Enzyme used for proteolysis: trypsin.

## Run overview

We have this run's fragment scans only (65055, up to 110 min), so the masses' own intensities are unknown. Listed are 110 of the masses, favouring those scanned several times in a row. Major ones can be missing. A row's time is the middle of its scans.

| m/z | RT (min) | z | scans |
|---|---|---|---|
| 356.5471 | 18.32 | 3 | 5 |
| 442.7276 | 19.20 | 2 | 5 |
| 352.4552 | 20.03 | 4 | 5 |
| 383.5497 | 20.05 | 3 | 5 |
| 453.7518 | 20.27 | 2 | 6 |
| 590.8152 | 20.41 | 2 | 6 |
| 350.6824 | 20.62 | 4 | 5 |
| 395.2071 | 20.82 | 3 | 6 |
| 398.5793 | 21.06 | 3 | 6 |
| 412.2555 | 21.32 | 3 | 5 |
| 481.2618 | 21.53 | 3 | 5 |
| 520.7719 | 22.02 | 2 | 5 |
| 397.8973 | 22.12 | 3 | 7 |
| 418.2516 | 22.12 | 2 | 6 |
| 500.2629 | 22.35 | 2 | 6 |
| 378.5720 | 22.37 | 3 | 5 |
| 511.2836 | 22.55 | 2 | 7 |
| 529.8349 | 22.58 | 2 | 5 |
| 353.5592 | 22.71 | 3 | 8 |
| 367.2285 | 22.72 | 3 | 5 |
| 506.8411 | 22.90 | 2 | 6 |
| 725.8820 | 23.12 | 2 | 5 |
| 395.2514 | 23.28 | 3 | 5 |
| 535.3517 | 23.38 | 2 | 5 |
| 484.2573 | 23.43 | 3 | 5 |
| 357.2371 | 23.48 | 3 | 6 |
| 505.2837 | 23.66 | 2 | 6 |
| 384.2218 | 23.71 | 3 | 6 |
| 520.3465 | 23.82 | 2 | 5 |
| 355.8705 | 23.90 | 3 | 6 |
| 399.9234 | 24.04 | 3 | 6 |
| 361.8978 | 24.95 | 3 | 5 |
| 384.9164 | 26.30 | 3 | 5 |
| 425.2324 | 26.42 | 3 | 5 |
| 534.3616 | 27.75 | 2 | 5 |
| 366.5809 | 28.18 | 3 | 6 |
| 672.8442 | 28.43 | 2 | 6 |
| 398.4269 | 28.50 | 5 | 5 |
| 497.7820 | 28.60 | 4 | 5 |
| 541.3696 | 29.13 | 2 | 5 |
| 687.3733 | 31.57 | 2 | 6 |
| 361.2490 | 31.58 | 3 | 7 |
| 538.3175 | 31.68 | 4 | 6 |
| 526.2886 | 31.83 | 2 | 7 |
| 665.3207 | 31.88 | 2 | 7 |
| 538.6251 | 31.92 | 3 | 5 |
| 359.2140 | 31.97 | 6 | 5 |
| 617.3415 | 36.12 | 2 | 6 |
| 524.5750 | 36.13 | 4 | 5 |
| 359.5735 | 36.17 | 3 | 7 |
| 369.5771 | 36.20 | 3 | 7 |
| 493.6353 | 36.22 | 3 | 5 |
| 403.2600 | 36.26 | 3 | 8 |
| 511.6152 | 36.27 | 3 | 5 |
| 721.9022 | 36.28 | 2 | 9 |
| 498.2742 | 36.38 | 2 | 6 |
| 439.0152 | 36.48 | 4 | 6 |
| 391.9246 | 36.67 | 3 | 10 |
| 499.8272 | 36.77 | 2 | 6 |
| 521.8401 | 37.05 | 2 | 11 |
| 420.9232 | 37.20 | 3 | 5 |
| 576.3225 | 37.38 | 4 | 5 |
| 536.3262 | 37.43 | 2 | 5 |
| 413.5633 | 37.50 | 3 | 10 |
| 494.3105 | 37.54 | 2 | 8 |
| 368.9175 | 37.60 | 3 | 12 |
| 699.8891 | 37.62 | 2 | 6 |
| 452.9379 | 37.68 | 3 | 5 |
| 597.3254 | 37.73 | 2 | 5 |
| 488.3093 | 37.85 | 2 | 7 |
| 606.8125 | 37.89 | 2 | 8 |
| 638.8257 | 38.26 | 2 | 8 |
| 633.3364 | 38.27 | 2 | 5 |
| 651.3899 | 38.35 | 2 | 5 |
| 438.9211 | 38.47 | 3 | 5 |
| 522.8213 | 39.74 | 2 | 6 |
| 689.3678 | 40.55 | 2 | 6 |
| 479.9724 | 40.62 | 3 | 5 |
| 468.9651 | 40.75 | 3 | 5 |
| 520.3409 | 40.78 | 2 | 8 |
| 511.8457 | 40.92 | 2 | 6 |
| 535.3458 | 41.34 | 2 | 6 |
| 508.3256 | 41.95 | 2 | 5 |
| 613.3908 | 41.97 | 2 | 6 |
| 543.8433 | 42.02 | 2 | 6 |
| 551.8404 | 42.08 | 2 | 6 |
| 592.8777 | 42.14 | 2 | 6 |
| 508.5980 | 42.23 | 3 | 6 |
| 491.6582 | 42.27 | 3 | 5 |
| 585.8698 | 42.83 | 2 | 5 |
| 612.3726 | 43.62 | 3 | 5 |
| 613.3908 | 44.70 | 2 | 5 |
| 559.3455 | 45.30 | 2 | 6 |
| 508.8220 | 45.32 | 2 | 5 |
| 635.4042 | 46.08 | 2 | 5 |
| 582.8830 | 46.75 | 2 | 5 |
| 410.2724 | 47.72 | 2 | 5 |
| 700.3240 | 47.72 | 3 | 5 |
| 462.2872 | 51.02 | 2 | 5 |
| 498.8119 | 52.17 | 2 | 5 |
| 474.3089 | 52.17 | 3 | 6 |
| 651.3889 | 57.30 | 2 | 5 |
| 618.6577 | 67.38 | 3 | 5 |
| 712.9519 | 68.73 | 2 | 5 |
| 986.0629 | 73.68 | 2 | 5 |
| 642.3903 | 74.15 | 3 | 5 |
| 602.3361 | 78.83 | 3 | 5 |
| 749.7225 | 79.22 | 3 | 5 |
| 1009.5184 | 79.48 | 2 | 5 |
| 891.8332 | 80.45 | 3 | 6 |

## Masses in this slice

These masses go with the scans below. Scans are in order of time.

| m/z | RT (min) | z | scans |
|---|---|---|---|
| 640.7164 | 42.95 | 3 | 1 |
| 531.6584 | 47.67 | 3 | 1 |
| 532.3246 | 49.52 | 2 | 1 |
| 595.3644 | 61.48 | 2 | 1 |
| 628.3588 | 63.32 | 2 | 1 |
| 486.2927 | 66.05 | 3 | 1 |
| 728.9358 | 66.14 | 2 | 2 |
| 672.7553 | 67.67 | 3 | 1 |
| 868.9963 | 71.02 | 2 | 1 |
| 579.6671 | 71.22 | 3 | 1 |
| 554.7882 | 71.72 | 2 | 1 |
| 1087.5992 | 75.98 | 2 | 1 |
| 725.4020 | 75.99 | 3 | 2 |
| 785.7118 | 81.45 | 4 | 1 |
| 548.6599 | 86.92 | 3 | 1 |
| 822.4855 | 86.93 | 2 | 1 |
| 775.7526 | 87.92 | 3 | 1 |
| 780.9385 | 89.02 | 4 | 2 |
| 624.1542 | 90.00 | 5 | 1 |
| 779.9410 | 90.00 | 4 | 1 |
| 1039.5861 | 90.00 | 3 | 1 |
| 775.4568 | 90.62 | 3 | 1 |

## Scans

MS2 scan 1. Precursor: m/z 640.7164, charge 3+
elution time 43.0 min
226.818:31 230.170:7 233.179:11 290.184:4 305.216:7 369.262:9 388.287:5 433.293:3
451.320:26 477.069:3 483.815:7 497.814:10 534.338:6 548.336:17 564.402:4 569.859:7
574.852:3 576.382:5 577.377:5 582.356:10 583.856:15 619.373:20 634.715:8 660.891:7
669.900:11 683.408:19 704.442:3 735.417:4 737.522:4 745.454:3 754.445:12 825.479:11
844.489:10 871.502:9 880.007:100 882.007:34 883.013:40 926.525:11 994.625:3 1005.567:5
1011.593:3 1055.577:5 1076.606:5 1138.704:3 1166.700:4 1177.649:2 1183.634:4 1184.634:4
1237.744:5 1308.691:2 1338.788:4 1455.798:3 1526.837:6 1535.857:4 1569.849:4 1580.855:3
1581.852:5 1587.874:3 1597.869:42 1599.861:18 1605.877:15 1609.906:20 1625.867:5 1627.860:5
Identified fragments:
m/z 451.320: y1
m/z 582.356: y2
m/z 683.408: y3
m/z 754.445: y4
m/z 825.479: y5
m/z 926.525: y6
m/z 1055.577: y7
m/z 1183.634: y8
m/z 737.522: b1
m/z 369.262: b1^2
m/z 433.293: b2^2
m/z 994.625: b3
m/z 497.814: b3^2
m/z 548.336: b4^2
m/z 1166.700: b5
m/z 583.856: b5^2
m/z 1237.744: b6
m/z 619.373: b6^2
m/z 1338.788: b7
m/z 669.900: b7^2
m/z 735.417: b8^2
m/z 574.852: b5-H2O^2
m/z 660.891: b7-H2O^2
m/z 1138.704: a5
m/z 634.715: precursor-H2O^3
m/z 305.216: tag ion
m/z 1184.634: y8 isotope
Call: (tmtpro)-K(tmtpro)QETAATMK(tmtpro)
Match confidence: firm
Other contenders: -

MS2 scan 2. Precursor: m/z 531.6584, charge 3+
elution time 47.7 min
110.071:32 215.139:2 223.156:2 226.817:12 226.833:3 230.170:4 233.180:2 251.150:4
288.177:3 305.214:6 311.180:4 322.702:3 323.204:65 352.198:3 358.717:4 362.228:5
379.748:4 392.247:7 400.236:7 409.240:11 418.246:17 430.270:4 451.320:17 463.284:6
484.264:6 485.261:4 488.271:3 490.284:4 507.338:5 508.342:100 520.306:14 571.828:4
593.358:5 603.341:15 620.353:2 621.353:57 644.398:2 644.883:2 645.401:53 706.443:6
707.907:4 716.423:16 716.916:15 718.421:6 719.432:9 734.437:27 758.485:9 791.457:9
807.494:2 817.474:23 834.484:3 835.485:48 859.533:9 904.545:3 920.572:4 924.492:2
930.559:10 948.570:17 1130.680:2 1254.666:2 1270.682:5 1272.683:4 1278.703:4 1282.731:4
Identified fragments:
m/z 451.320: y1
m/z 508.342: y2
m/z 645.401: y3
m/z 323.204: y3^2
m/z 758.485: y4
m/z 379.748: y4^2
m/z 859.533: y5
m/z 430.270: y5^2
m/z 1130.680: y8
m/z 392.247: b1
m/z 463.284: b2
m/z 520.306: b3
m/z 621.353: b4
m/z 734.437: b5
m/z 835.485: b6
m/z 948.570: b7
m/z 571.828: b9^2
m/z 603.341: b4-H2O
m/z 716.423: b5-H2O
m/z 817.474: b6-H2O
m/z 930.559: b7-H2O
m/z 593.358: a4
m/z 706.443: a5
m/z 807.494: a6
m/z 920.572: a7
m/z 215.139: internal TI
m/z 223.156: internal LH-CO
m/z 251.150: internal LH
m/z 352.198: internal TLH
m/z 110.071: immonium H
m/z 305.214: tag ion
Call: (tmtpro)-SAGTITLHGK(tmtpro)
Match confidence: firm
Other contenders: -

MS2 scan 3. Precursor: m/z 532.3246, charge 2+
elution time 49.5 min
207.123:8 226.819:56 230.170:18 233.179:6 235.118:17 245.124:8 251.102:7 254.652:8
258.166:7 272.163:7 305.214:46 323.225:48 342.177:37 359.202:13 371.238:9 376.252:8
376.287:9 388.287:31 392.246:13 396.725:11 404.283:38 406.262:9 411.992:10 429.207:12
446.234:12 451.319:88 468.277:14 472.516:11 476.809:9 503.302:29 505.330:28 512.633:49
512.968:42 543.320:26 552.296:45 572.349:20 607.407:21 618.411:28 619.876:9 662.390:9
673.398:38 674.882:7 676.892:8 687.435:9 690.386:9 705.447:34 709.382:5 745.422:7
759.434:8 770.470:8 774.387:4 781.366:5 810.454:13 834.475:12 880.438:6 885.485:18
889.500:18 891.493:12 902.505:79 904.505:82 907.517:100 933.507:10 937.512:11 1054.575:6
Identified fragments:
m/z 359.202: y3
m/z 446.234: y4
m/z 392.246: b1
m/z 505.330: b2
m/z 618.411: b3
m/z 705.447: b4
m/z 245.124: y2-NH3
m/z 342.177: y3-NH3
m/z 429.207: y4-NH3
m/z 687.435: b4-H2O
m/z 305.214: tag ion
Call: (tmtpro)-SLLSPSR
Match confidence: speculative
Other contenders: -
Further peaks fit a co-eluting peptide: (tmtpro)-THFPHTGGLLGR (3+, m/z 532.97): b2 543.320, y6 572.349, y7 673.398, b3 690.386, y8 810.454, y10 1054.575

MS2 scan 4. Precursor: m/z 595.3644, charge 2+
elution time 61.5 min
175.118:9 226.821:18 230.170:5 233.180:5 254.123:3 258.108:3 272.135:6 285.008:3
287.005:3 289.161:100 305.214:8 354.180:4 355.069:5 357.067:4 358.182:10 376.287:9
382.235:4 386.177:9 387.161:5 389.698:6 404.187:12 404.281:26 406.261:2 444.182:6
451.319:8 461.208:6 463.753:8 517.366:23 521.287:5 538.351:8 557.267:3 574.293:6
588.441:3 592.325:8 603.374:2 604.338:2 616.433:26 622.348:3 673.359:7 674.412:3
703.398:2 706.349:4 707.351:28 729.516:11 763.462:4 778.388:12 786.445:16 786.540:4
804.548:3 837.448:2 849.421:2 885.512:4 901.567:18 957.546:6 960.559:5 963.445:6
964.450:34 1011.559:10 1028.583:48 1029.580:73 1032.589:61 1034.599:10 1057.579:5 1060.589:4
Identified fragments:
m/z 175.118: y1
m/z 289.161: y3
m/z 404.187: y4
m/z 461.208: y5
m/z 574.293: y6
m/z 673.359: y7
m/z 786.445: y8
m/z 404.281: b1
m/z 517.366: b2
m/z 616.433: b3
m/z 729.516: b4
m/z 786.540: b5
m/z 901.567: b6
m/z 272.135: y3-NH3
m/z 386.177: y4-H2O
m/z 387.161: y4-NH3
m/z 444.182: y5-NH3
m/z 557.267: y6-NH3
m/z 376.287: a1
m/z 588.441: a3
m/z 305.214: tag ion
Call: (tmtpro)-VLVIGN(deam)GGR
Match confidence: firm
Other contenders: -

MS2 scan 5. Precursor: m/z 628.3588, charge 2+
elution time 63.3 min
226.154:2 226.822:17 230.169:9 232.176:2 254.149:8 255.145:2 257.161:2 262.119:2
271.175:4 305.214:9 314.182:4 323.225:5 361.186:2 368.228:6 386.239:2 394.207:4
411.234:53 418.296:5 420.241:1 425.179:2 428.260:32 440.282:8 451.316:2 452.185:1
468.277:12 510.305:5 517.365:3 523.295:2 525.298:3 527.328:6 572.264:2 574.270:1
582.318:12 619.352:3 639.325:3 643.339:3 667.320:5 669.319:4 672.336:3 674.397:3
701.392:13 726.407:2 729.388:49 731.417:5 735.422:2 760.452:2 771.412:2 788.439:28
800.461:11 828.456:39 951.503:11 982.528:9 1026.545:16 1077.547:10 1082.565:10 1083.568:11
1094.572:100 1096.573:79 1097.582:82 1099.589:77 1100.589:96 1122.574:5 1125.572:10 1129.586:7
Identified fragments:
m/z 428.260: y4
m/z 527.328: y5
m/z 674.397: y6
m/z 731.417: y7
m/z 788.439: y8
m/z 468.277: b1
m/z 525.298: b2
m/z 582.318: b3
m/z 729.388: b4
m/z 828.456: b5
m/z 982.528: b7
m/z 257.161: y2-NH3
m/z 314.182: y3-NH3
m/z 411.234: y4-NH3
m/z 510.305: y5-NH3
m/z 771.412: y8-NH3
m/z 440.282: a1
m/z 701.392: a4
m/z 800.461: a5
m/z 619.352: precursor-H2O^2
m/z 254.149: internal VPG
m/z 262.119: internal GGF
m/z 361.186: internal GGFV
m/z 305.214: tag ion
Call: (tmtpro)-YGGFVPGVR
Match confidence: firm
Other contenders: -

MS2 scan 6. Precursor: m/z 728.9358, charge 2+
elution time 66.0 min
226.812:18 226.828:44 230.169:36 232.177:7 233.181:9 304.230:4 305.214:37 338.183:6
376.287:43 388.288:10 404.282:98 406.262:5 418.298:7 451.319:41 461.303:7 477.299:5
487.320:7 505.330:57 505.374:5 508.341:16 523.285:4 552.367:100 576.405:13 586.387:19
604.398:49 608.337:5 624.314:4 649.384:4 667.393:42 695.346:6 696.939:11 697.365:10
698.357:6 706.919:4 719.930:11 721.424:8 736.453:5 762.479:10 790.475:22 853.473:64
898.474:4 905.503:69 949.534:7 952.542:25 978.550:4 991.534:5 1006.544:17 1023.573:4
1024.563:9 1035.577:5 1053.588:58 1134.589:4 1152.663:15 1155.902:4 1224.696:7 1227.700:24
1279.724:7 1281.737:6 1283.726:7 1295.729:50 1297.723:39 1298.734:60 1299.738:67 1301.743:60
Identified fragments:
m/z 451.319: y1
m/z 552.367: y2
m/z 667.393: y3
m/z 853.473: y4
m/z 952.542: y5
m/z 1053.588: y6
m/z 404.282: b1
m/z 505.330: b2
m/z 604.398: b3
m/z 790.475: b4
m/z 905.503: b5
m/z 1006.544: b6
m/z 649.384: y3-H2O
m/z 1035.577: y6-H2O
m/z 487.320: b2-H2O
m/z 586.387: b3-H2O
m/z 376.287: a1
m/z 576.405: a3
m/z 762.479: a4
m/z 978.550: a6
m/z 719.930: precursor-H2O^2
m/z 305.214: tag ion
Call: (tmtpro)-VTVWDTK(tmtpro)
Match confidence: firm
Other contenders: -

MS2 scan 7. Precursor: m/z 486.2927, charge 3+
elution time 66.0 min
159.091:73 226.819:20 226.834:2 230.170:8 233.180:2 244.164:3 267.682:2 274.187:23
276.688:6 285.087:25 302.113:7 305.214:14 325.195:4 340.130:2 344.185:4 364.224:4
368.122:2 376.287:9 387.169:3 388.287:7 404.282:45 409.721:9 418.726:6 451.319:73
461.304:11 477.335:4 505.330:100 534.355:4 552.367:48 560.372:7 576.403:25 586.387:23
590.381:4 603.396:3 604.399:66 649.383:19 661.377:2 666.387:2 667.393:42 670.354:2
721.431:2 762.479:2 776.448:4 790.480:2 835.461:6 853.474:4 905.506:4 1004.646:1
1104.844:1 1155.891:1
Same neutral mass as scan 6, in a different charge state and at about the same time. The peaks in common include scan 6's b2, b3, b4, b5, y1, y2, y3 and y4.
Identified fragments:
m/z 451.319: y1
m/z 552.367: y2
m/z 276.688: y2^2
m/z 667.393: y3
m/z 853.474: y4
m/z 404.282: b1
m/z 505.330: b2
m/z 604.399: b3
m/z 790.480: b4
m/z 905.506: b5
m/z 534.355: y2-H2O
m/z 267.682: y2-H2O^2
m/z 649.383: y3-H2O
m/z 325.195: y3-H2O^2
m/z 835.461: y4-H2O
m/z 418.726: y4-NH3^2
m/z 586.387: b3-H2O
m/z 376.287: a1
m/z 477.335: a2
m/z 576.403: a3
m/z 762.479: a4
m/z 302.113: internal WD
m/z 159.091: immonium W
m/z 305.214: tag ion
Call: (tmtpro)-VTVWDTK(tmtpro)
Match confidence: firm
Other contenders: -

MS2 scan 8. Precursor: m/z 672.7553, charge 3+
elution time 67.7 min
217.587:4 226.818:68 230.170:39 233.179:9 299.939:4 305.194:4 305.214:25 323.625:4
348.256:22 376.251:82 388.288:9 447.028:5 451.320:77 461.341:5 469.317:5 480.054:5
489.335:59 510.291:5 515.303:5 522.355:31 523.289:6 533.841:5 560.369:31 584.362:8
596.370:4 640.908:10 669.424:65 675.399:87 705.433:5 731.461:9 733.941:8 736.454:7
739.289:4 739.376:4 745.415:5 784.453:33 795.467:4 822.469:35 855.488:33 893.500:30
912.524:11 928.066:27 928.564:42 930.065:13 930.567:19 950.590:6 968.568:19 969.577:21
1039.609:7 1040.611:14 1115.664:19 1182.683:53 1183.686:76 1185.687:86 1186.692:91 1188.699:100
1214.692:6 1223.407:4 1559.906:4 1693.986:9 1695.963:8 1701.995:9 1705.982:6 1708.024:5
Identified fragments:
m/z 451.320: y1
m/z 736.454: y4
m/z 950.590: y6
m/z 469.317: b3^2
m/z 533.841: b4^2
m/z 584.362: b5^2
m/z 640.908: b6^2
m/z 705.433: b7^2
m/z 733.941: b8^2
m/z 305.214: tag ion
Call: (tmtpro)-SIK(tmtpro)ETLEGVK(tmtpro)
Match confidence: good
Other contenders: -
Further peaks fit a co-eluting peptide: (tmtpro)-ALADFAK(tmtpro) (2+, m/z 672.41): b2 489.335, y2 522.355, b3 560.369, y3 669.424, b4 675.399, y4 784.453, b5 822.469, y5 855.488

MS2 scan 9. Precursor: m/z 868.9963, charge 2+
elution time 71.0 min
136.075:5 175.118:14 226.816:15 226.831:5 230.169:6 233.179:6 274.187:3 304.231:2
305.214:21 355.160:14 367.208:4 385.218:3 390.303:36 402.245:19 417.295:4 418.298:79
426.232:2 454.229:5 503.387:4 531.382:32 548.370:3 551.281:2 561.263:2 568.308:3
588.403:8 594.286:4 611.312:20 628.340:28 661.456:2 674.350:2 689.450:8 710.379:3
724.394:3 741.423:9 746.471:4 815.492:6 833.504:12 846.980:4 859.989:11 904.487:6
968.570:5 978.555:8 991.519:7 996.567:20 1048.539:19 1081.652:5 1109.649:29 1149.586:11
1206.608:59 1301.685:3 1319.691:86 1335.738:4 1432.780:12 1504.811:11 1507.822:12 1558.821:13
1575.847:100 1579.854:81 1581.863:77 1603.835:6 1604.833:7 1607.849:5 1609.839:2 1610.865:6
Identified fragments:
m/z 175.118: y1
m/z 274.187: y2
m/z 402.245: y3
m/z 628.340: y5
m/z 741.423: y6
m/z 904.487: y7
m/z 991.519: y8
m/z 1048.539: y9
m/z 1149.586: y10
m/z 1206.608: y11
m/z 1319.691: y12
m/z 418.298: b1
m/z 531.382: b2
m/z 588.403: b3
m/z 689.450: b4
m/z 746.471: b5
m/z 833.504: b6
m/z 996.567: b7
m/z 1109.649: b8
m/z 1335.738: b10
m/z 385.218: y3-NH3
m/z 611.312: y5-NH3
m/z 724.394: y6-NH3
m/z 1301.685: y12-H2O
m/z 815.492: b6-H2O
m/z 978.555: b7-H2O
m/z 390.303: a1
m/z 503.387: a2
m/z 661.456: a4
m/z 968.570: a7
m/z 1081.652: a8
m/z 859.989: precursor-H2O^2
m/z 355.160: internal PEQ
m/z 454.229: internal PEQV
m/z 136.075: immonium Y
m/z 305.214: tag ion
Call: (tmtpro)-IIGTGSYLPEQVR
Match confidence: firm
Other contenders: -

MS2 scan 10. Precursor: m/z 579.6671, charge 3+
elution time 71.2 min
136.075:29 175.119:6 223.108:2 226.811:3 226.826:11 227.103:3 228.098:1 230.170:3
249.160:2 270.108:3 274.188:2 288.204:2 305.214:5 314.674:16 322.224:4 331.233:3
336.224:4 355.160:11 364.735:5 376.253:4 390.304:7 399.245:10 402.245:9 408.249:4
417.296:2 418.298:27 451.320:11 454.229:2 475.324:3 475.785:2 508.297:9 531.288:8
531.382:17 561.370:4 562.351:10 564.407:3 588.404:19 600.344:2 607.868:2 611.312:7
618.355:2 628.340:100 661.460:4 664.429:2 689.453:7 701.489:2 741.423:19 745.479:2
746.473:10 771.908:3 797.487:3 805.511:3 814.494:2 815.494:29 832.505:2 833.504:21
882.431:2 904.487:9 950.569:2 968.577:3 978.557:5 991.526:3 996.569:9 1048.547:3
Same neutral mass as scan 9, in a different charge state and at about the same time. The peaks in common include scan 9's y1, y2, y3, y5, y6, y7, y8 and y9.
Identified fragments:
m/z 175.119: y1
m/z 274.188: y2
m/z 402.245: y3
m/z 531.288: y4
m/z 628.340: y5
m/z 314.674: y5^2
m/z 741.423: y6
m/z 904.487: y7
m/z 991.526: y8
m/z 1048.547: y9
m/z 418.298: b1
m/z 531.382: b2
m/z 588.404: b3
m/z 689.453: b4
m/z 746.473: b5
m/z 833.504: b6
m/z 996.569: b7
m/z 611.312: y5-NH3
m/z 815.494: b6-H2O
m/z 978.557: b7-H2O
m/z 390.304: a1
m/z 661.460: a4
m/z 805.511: a6
m/z 968.577: a7
m/z 227.103: internal PE
m/z 355.160: internal PEQ
m/z 454.229: internal PEQV
m/z 136.075: immonium Y
m/z 305.214: tag ion
Call: (tmtpro)-IIGTGSYLPEQVR
Match confidence: firm
Other contenders: -

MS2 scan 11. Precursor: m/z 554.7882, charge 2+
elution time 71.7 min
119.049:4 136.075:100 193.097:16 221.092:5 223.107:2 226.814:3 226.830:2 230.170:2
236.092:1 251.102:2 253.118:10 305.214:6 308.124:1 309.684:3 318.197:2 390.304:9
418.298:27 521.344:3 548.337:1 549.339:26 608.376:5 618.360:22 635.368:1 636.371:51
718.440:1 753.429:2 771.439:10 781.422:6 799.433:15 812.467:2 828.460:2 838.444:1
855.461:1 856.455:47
Identified fragments:
m/z 253.118: y2
m/z 418.298: b1
m/z 549.339: b2
m/z 636.371: b3
m/z 799.433: b4
m/z 856.455: b5
m/z 618.360: b3-H2O
m/z 781.422: b4-H2O
m/z 838.444: b5-H2O
m/z 390.304: a1
m/z 521.344: a2
m/z 608.376: a3
m/z 771.439: a4
m/z 828.460: a5
m/z 193.097: internal YG-CO
m/z 221.092: internal YG
m/z 223.107: internal SY-CO
m/z 251.102: internal SY
m/z 308.124: internal SYG
m/z 136.075: immonium Y
m/z 305.214: tag ion
Call: (tmtpro)-LMSYGYA
Match confidence: firm
Other contenders: -

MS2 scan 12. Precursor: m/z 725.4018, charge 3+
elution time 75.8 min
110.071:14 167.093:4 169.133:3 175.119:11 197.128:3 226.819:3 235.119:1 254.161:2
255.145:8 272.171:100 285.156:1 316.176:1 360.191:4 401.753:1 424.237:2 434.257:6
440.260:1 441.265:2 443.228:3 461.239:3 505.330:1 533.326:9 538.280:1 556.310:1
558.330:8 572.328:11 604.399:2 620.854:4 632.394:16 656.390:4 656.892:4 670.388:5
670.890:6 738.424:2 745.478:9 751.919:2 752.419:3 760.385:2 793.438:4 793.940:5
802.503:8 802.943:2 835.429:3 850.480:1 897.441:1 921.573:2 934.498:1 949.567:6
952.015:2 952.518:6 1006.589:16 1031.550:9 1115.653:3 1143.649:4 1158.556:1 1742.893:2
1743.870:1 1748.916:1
Identified fragments:
m/z 175.119: y1
m/z 272.171: y2
m/z 835.429: y7
m/z 934.498: y8
m/z 1031.550: y9
m/z 434.257: b1
m/z 533.326: b2
m/z 632.394: b3
m/z 745.478: b4
m/z 802.503: b5
m/z 949.567: b6
m/z 1006.589: b7
m/z 1143.649: b8
m/z 572.328: b8^2
m/z 620.854: b9^2
m/z 670.388: b10^2
m/z 751.919: b11^2
m/z 952.015: b15^2
m/z 254.161: y2-H2O
m/z 255.145: y2-NH3
m/z 793.438: b12-H2O^2
m/z 505.330: a2
m/z 604.399: a3
m/z 921.573: a6
m/z 1115.653: a8
m/z 169.133: internal PV-CO
m/z 197.128: internal PV
m/z 235.119: internal HP
m/z 360.191: internal PVY
m/z 461.239: internal PVYT
m/z 110.071: immonium H
m/z 670.890: b10^2 isotope
m/z 752.419: b11^2 isotope
m/z 793.940: b12-H2O^2 isotope
Call: (tmtpro)-EVVIGFGHPVYTIADPR
Match confidence: firm
Other contenders: -

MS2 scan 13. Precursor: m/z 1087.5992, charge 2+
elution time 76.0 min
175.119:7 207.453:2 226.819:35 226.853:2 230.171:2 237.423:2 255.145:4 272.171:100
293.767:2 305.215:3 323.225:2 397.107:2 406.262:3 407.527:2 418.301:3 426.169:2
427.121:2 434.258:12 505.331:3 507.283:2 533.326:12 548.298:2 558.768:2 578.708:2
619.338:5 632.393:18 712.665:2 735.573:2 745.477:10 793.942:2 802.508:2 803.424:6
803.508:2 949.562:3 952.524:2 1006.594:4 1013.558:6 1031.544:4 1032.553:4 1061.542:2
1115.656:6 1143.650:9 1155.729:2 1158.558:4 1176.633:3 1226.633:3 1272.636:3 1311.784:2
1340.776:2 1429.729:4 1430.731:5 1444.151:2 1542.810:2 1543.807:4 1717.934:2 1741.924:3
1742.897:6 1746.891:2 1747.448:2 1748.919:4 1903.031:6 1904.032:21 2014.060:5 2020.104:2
The same neutral mass as scan 12, at another charge and at about the same time. The peaks in common include that scan's b4, b5, b6, b7, b8, y1, y2 and y9.
Identified fragments:
m/z 175.119: y1
m/z 272.171: y2
m/z 1031.544: y9
m/z 1429.729: y13
m/z 1542.810: y14
m/z 434.258: b1
m/z 533.326: b2
m/z 632.393: b3
m/z 745.477: b4
m/z 802.508: b5
m/z 949.562: b6
m/z 1006.594: b7
m/z 1143.650: b8
m/z 1903.031: b15
m/z 255.145: y2-NH3
m/z 1013.558: y9-H2O
m/z 507.283: y9-H2O^2
m/z 406.262: a1
m/z 505.331: a2
m/z 1115.656: a8
m/z 305.215: tag ion
m/z 1032.553: y9 isotope
m/z 1430.731: y13 isotope
Call: (tmtpro)-EVVIGFGHPVYTIADPR
Match confidence: firm
Other contenders: -

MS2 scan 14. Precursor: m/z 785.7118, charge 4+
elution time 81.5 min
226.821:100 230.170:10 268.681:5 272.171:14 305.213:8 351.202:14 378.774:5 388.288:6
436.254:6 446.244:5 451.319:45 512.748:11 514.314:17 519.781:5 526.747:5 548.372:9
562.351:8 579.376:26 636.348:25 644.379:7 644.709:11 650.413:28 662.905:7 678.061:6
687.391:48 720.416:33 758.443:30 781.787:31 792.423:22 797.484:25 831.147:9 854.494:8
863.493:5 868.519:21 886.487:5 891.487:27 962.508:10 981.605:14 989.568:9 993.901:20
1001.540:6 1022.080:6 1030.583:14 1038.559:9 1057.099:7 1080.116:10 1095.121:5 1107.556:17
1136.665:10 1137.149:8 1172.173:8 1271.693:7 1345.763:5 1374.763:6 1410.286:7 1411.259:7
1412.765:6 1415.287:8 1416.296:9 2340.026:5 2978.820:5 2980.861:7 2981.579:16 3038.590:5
Identified fragments:
m/z 451.319: y1
m/z 579.376: y2
m/z 650.413: y3
m/z 797.484: y4
m/z 868.519: y5
m/z 981.605: y6
m/z 514.314: b7^2
m/z 1271.693: b9
m/z 636.348: b9^2
m/z 644.379: b12^3
m/z 1030.583: b13^2
m/z 687.391: b13^3
m/z 1080.116: b14^2
m/z 720.416: b14^3
m/z 1136.665: b15^2
m/z 1172.173: b16^2
m/z 781.787: b16^3
m/z 854.494: b18^3
m/z 562.351: y2-NH3
m/z 1022.080: b13-NH3^2
m/z 305.213: tag ion
m/z 644.709: b12^3 isotope
Call: (tmtpro)-LRPIAGDEDVQK(tmtpro)EVLAFAQK(tmtpro)
Match confidence: firm
Other contenders: -

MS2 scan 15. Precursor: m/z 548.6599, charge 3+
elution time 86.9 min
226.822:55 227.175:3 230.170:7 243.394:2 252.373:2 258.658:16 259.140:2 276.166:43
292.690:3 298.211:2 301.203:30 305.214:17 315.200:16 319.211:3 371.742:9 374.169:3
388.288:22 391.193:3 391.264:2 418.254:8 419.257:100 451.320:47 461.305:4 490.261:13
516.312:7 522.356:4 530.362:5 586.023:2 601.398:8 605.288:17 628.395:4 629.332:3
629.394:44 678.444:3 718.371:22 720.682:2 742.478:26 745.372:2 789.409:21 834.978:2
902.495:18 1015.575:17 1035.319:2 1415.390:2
Identified fragments:
m/z 276.166: y2
m/z 391.193: y3
m/z 490.261: y4
m/z 605.288: y5
m/z 718.371: y6
m/z 789.409: y7
m/z 902.495: y8
m/z 1015.575: y9
m/z 419.257: b1
m/z 516.312: b2
m/z 629.394: b3
m/z 742.478: b4
m/z 259.140: y2-NH3
m/z 374.169: y3-NH3
m/z 391.264: a1
m/z 601.398: a3
m/z 227.175: internal II
m/z 298.211: internal ILA
m/z 305.214: tag ion
Call: (tmtpro)-NPIILALDVDTR
Match confidence: firm
Other contenders: -

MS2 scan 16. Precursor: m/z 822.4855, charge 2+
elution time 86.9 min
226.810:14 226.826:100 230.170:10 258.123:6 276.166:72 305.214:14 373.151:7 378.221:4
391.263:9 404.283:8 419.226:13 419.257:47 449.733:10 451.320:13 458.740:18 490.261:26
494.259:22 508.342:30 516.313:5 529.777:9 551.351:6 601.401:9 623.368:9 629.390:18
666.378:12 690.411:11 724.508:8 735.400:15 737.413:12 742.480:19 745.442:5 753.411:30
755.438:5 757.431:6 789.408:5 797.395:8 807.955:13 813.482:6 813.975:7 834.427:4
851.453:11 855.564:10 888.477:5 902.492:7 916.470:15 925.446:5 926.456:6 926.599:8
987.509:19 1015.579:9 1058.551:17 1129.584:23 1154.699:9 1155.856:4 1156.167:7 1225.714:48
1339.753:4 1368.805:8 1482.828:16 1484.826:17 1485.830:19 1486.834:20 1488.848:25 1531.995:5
Same neutral mass as scan 15, in a different charge state and at about the same time. Recurring here: that scan's b2, b3, b4, y2, y4, y7, y8 and y9.
Identified fragments:
m/z 276.166: y2
m/z 490.261: y4
m/z 789.408: y7
m/z 902.492: y8
m/z 1015.579: y9
m/z 1225.714: y11
m/z 419.257: b1
m/z 516.313: b2
m/z 629.390: b3
m/z 742.480: b4
m/z 855.564: b5
m/z 926.599: b6
m/z 1154.699: b8
m/z 1368.805: b10
m/z 391.263: a1
m/z 601.401: a3
m/z 813.482: precursor-H2O^2
m/z 813.975: precursor-NH3^2
m/z 305.214: tag ion
Call: (tmtpro)-NPIILALDVDTR
Match confidence: firm
Other contenders: -
Further peaks fit a co-eluting peptide: (tmtpro)-VFDSYAAAWADLNNDGK(tmtpro) (3+, m/z 822.42): y1 451.320, y2 508.342, b2 551.351, y3 623.368, b3 666.378, y4 737.413, b4 753.411, y5 851.453, b5 916.470, b6 987.509, b7 1058.551, b8 1129.584

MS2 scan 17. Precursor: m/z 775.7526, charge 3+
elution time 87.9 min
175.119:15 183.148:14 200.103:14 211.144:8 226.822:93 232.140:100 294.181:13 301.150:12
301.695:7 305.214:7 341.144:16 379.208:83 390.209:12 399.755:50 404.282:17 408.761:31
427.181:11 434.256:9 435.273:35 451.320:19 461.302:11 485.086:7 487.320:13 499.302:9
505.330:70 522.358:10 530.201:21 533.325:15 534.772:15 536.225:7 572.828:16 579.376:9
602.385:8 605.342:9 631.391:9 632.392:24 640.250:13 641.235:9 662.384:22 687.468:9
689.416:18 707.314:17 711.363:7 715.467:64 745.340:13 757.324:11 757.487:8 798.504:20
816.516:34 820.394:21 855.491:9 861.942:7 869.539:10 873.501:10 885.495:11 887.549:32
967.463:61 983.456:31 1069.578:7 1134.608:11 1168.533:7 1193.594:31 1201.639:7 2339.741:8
Identified fragments:
m/z 175.119: y1
m/z 232.140: y2
m/z 379.208: y3
m/z 530.201: y4
m/z 757.324: y6
m/z 967.463: y8
m/z 404.282: b1
m/z 505.330: b2
m/z 602.385: b3
m/z 715.467: b4
m/z 816.516: b5
m/z 887.549: b6
m/z 641.235: y5-NH3
m/z 487.320: b2-H2O
m/z 798.504: b5-H2O
m/z 869.539: b6-H2O
m/z 687.468: a4
m/z 183.148: internal PL-CO
m/z 200.103: internal AQ
m/z 211.144: internal PL
m/z 301.150: internal TAQ
m/z 305.214: tag ion
Call: (tmtpro)-VTPLTAQETLPLVQC(triox)FGR
Match confidence: good
Other contenders: -

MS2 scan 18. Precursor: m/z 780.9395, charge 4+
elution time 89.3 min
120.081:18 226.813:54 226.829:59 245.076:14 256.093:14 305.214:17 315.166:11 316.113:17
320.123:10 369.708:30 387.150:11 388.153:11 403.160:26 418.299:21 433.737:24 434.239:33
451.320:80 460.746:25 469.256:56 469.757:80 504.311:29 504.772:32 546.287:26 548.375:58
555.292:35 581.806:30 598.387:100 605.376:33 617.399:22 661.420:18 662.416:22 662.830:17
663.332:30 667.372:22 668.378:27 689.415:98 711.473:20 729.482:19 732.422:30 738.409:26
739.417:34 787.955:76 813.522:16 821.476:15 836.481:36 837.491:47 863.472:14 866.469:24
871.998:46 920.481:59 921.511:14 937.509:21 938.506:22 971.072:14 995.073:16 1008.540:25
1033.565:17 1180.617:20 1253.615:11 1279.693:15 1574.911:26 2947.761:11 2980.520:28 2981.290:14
Identified fragments:
m/z 451.320: y1
m/z 548.375: y2
m/z 662.416: y3
m/z 605.376: y5^2
m/z 821.476: y8^2
m/z 871.998: y9^2
m/z 971.072: y11^2
m/z 863.472: y18^3
m/z 418.299: b1
m/z 689.415: b4
m/z 836.481: b5
m/z 1008.540: b7
m/z 1180.617: b9
m/z 1279.693: b10
m/z 661.420: a4
m/z 320.123: internal FGD
m/z 120.081: immonium F
m/z 305.214: tag ion
Call: (tmtpro)-IDGVFGDTAVVTEW(kyn)LK(tmtpro)DNPK(tmtpro)
Match confidence: good
Other contenders: -

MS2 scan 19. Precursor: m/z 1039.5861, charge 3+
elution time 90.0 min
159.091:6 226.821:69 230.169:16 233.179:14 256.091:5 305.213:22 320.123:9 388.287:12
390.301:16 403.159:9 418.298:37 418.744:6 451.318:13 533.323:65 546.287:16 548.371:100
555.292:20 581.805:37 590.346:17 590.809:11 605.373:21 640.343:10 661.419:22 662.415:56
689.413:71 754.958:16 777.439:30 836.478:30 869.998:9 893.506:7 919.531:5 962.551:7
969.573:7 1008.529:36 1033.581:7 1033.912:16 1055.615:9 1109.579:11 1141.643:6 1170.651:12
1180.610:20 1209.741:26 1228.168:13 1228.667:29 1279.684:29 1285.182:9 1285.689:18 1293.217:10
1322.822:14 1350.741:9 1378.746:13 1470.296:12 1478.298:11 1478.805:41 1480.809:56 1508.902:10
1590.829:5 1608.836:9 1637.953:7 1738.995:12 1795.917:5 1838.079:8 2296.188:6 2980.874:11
Against scan 18, the neutral mass is about 3.99 Da lighter. The peaks in common include scan 18's b5, b7, b9, b10, y1, y2, y3 and y5^2. Shifted by that mass, divided by the ion's charge: that scan's y9^2 to 869.998.
Identified fragments:
m/z 451.318: y1
m/z 548.371: y2
m/z 662.415: y3
m/z 777.439: y4
m/z 1209.741: y5
m/z 605.373: y5^2
m/z 1322.822: y6
m/z 1508.902: y7
m/z 754.958: y7^2
m/z 1637.953: y8
m/z 1738.995: y9
m/z 869.998: y9^2
m/z 1838.079: y10
m/z 919.531: y10^2
m/z 418.298: b1
m/z 533.323: b2
m/z 590.346: b3
m/z 689.413: b4
m/z 836.478: b5
m/z 893.506: b6
m/z 1008.529: b7
m/z 1109.579: b8
m/z 1180.610: b9
m/z 1279.684: b10
m/z 1378.746: b11
m/z 1608.836: b13
m/z 1170.651: b16^2
m/z 1228.168: b17^2
m/z 1285.182: b18^2
m/z 1590.829: b13-H2O
m/z 390.301: a1
m/z 661.419: a4
m/z 1033.581: precursor-H2O^3
m/z 1033.912: precursor-NH3^3
m/z 320.123: internal FGD
m/z 159.091: immonium W
m/z 305.213: tag ion
m/z 1228.667: b17^2 isotope
m/z 1285.689: b18^2 isotope
Call: (tmtpro)-IDGVFGDTAVVTEWLK(tmtpro)DNPK(tmtpro)
Match confidence: firm
Other contenders: -

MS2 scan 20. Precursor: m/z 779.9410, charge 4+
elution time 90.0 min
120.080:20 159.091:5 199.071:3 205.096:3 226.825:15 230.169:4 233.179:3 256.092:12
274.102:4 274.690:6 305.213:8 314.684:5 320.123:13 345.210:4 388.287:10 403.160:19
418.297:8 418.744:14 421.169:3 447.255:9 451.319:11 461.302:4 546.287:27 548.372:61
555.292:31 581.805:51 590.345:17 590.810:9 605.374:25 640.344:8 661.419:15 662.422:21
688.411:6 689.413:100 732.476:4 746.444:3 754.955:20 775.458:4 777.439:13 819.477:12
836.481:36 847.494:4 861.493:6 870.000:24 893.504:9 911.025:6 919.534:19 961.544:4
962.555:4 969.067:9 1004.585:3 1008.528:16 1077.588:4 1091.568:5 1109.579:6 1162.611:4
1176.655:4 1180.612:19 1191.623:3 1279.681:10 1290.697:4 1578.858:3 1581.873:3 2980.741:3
Same neutral mass as scan 19, at another charge and at about the same time. Shared peaks include that scan's b10, y1, y2, y4, y5^2, y7^2, y9^2 and y10^2.
Identified fragments:
m/z 451.319: y1
m/z 548.372: y2
m/z 274.690: y2^2
m/z 777.439: y4
m/z 605.374: y5^2
m/z 754.955: y7^2
m/z 819.477: y8^2
m/z 870.000: y9^2
m/z 919.534: y10^2
m/z 969.067: y11^2
m/z 1004.585: y12^2
m/z 418.297: b1
m/z 590.345: b3
m/z 689.413: b4
m/z 836.481: b5
m/z 893.504: b6
m/z 1008.528: b7
m/z 1109.579: b8
m/z 1180.612: b9
m/z 1279.681: b10
m/z 746.444: y7-NH3^2
m/z 861.493: y9-NH3^2
m/z 911.025: y10-NH3^2
m/z 1091.568: b8-H2O
m/z 1162.611: b9-H2O
m/z 661.419: a4
m/z 205.096: internal FG
m/z 256.092: internal GDT-H2O
m/z 274.102: internal GDT
m/z 320.123: internal FGD
m/z 421.169: internal FGDT
m/z 775.458: internal LK(tmtpro)DN
m/z 847.494: internal WLK(tmtpro)D
m/z 120.080: immonium F
m/z 159.091: immonium W
m/z 305.213: tag ion
Call: (tmtpro)-IDGVFGDTAVVTEWLK(tmtpro)DNPK(tmtpro)
Match confidence: firm
Other contenders: -

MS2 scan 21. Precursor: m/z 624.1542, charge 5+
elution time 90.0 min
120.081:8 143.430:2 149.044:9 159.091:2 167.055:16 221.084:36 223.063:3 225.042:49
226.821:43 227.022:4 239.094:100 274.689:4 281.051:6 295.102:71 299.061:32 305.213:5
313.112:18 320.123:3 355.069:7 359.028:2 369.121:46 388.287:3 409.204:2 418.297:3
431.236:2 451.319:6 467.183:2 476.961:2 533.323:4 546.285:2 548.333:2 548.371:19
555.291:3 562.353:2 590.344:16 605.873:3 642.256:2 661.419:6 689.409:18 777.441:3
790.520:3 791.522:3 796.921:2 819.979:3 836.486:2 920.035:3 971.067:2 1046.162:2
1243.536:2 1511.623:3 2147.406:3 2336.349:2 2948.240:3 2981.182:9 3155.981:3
The same neutral mass as scan 20, at another charge and at about the same time. Recurring here: that scan's b1, b3, b4, b5, y1, y2, y2^2 and y4.
Identified fragments:
m/z 451.319: y1
m/z 548.371: y2
m/z 274.689: y2^2
m/z 777.441: y4
m/z 418.297: b1
m/z 533.323: b2
m/z 590.344: b3
m/z 689.409: b4
m/z 836.486: b5
m/z 562.353: a3
m/z 661.419: a4
m/z 120.081: immonium F
m/z 159.091: immonium W
m/z 305.213: tag ion
Call: (tmtpro)-IDGVFGDTAVVTEWLK(tmtpro)DNPK(tmtpro)
Match confidence: good
Other contenders: -

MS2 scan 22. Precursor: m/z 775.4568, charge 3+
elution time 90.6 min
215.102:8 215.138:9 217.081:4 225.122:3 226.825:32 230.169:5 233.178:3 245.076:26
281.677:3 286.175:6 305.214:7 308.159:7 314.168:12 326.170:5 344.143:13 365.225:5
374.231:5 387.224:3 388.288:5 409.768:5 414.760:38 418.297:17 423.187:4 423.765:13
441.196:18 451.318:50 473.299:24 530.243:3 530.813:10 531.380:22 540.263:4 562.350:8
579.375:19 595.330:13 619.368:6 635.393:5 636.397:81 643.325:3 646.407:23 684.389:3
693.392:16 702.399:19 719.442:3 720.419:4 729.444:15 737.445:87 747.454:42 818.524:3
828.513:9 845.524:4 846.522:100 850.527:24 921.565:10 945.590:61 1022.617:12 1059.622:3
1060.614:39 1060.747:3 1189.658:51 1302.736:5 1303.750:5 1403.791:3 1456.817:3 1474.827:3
Identified fragments:
m/z 451.318: y1
m/z 579.375: y2
m/z 636.397: y3
m/z 737.445: y4
m/z 850.527: y5
m/z 921.565: y6
m/z 1022.617: y7
m/z 418.297: b1
m/z 531.380: b2
m/z 646.407: b3
m/z 747.454: b4
m/z 846.522: b5
m/z 945.590: b6
m/z 1060.614: b7
m/z 1189.658: b8
m/z 1302.736: b9
m/z 1403.791: b10
m/z 1474.827: b11
m/z 562.350: y2-NH3
m/z 281.677: y2-NH3^2
m/z 619.368: y3-NH3
m/z 720.419: y4-NH3
m/z 729.444: b4-H2O
m/z 828.513: b5-H2O
m/z 1456.817: b11-H2O
m/z 818.524: a5
m/z 215.102: internal VD
m/z 215.138: internal IT
m/z 217.081: internal N(deam)T
m/z 245.076: internal DE
m/z 286.175: internal ITA
m/z 314.168: internal VVD
m/z 344.143: internal VDE
m/z 387.224: internal TAIT
m/z 305.214: tag ion
m/z 1303.750: b9 isotope
Call: (tmtpro)-ILN(deam)TVVDEITAITGQK(tmtpro)
Match confidence: firm
Other contenders: -

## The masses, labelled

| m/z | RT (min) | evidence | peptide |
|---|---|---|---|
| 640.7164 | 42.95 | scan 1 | (tmtpro)-K(tmtpro)QETAATMK(tmtpro) |
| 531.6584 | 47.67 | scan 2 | (tmtpro)-SAGTITLHGK(tmtpro) |
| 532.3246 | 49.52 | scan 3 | (tmtpro)-SLLSPSR (only a guess) |
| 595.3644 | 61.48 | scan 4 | (tmtpro)-VLVIGN(deam)GGR |
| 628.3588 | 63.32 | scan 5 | (tmtpro)-YGGFVPGVR |
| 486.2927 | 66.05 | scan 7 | (tmtpro)-VTVWDTK(tmtpro) |
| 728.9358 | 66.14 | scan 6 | (tmtpro)-VTVWDTK(tmtpro) |
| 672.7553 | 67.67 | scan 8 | (tmtpro)-SIK(tmtpro)ETLEGVK(tmtpro) |
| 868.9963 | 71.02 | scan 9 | (tmtpro)-IIGTGSYLPEQVR |
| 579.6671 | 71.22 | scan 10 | (tmtpro)-IIGTGSYLPEQVR |
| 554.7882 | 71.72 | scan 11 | (tmtpro)-LMSYGYA |
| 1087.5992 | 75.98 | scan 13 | (tmtpro)-EVVIGFGHPVYTIADPR |
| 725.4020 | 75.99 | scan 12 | (tmtpro)-EVVIGFGHPVYTIADPR |
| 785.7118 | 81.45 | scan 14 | (tmtpro)-LRPIAGDEDVQK(tmtpro)EVLAFAQK(tmtpro) |
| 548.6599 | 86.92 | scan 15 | (tmtpro)-NPIILALDVDTR |
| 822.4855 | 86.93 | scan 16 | (tmtpro)-NPIILALDVDTR |
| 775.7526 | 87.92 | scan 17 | (tmtpro)-VTPLTAQETLPLVQC(triox)FGR |
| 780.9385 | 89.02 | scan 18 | (tmtpro)-IDGVFGDTAVVTEW(kyn)LK(tmtpro)DNPK(tmtpro) |
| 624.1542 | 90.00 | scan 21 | (tmtpro)-IDGVFGDTAVVTEWLK(tmtpro)DNPK(tmtpro) |
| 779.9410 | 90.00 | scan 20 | (tmtpro)-IDGVFGDTAVVTEWLK(tmtpro)DNPK(tmtpro) |
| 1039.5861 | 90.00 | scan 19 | (tmtpro)-IDGVFGDTAVVTEWLK(tmtpro)DNPK(tmtpro) |
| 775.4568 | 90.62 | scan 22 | (tmtpro)-ILN(deam)TVVDEITAITGQK(tmtpro) |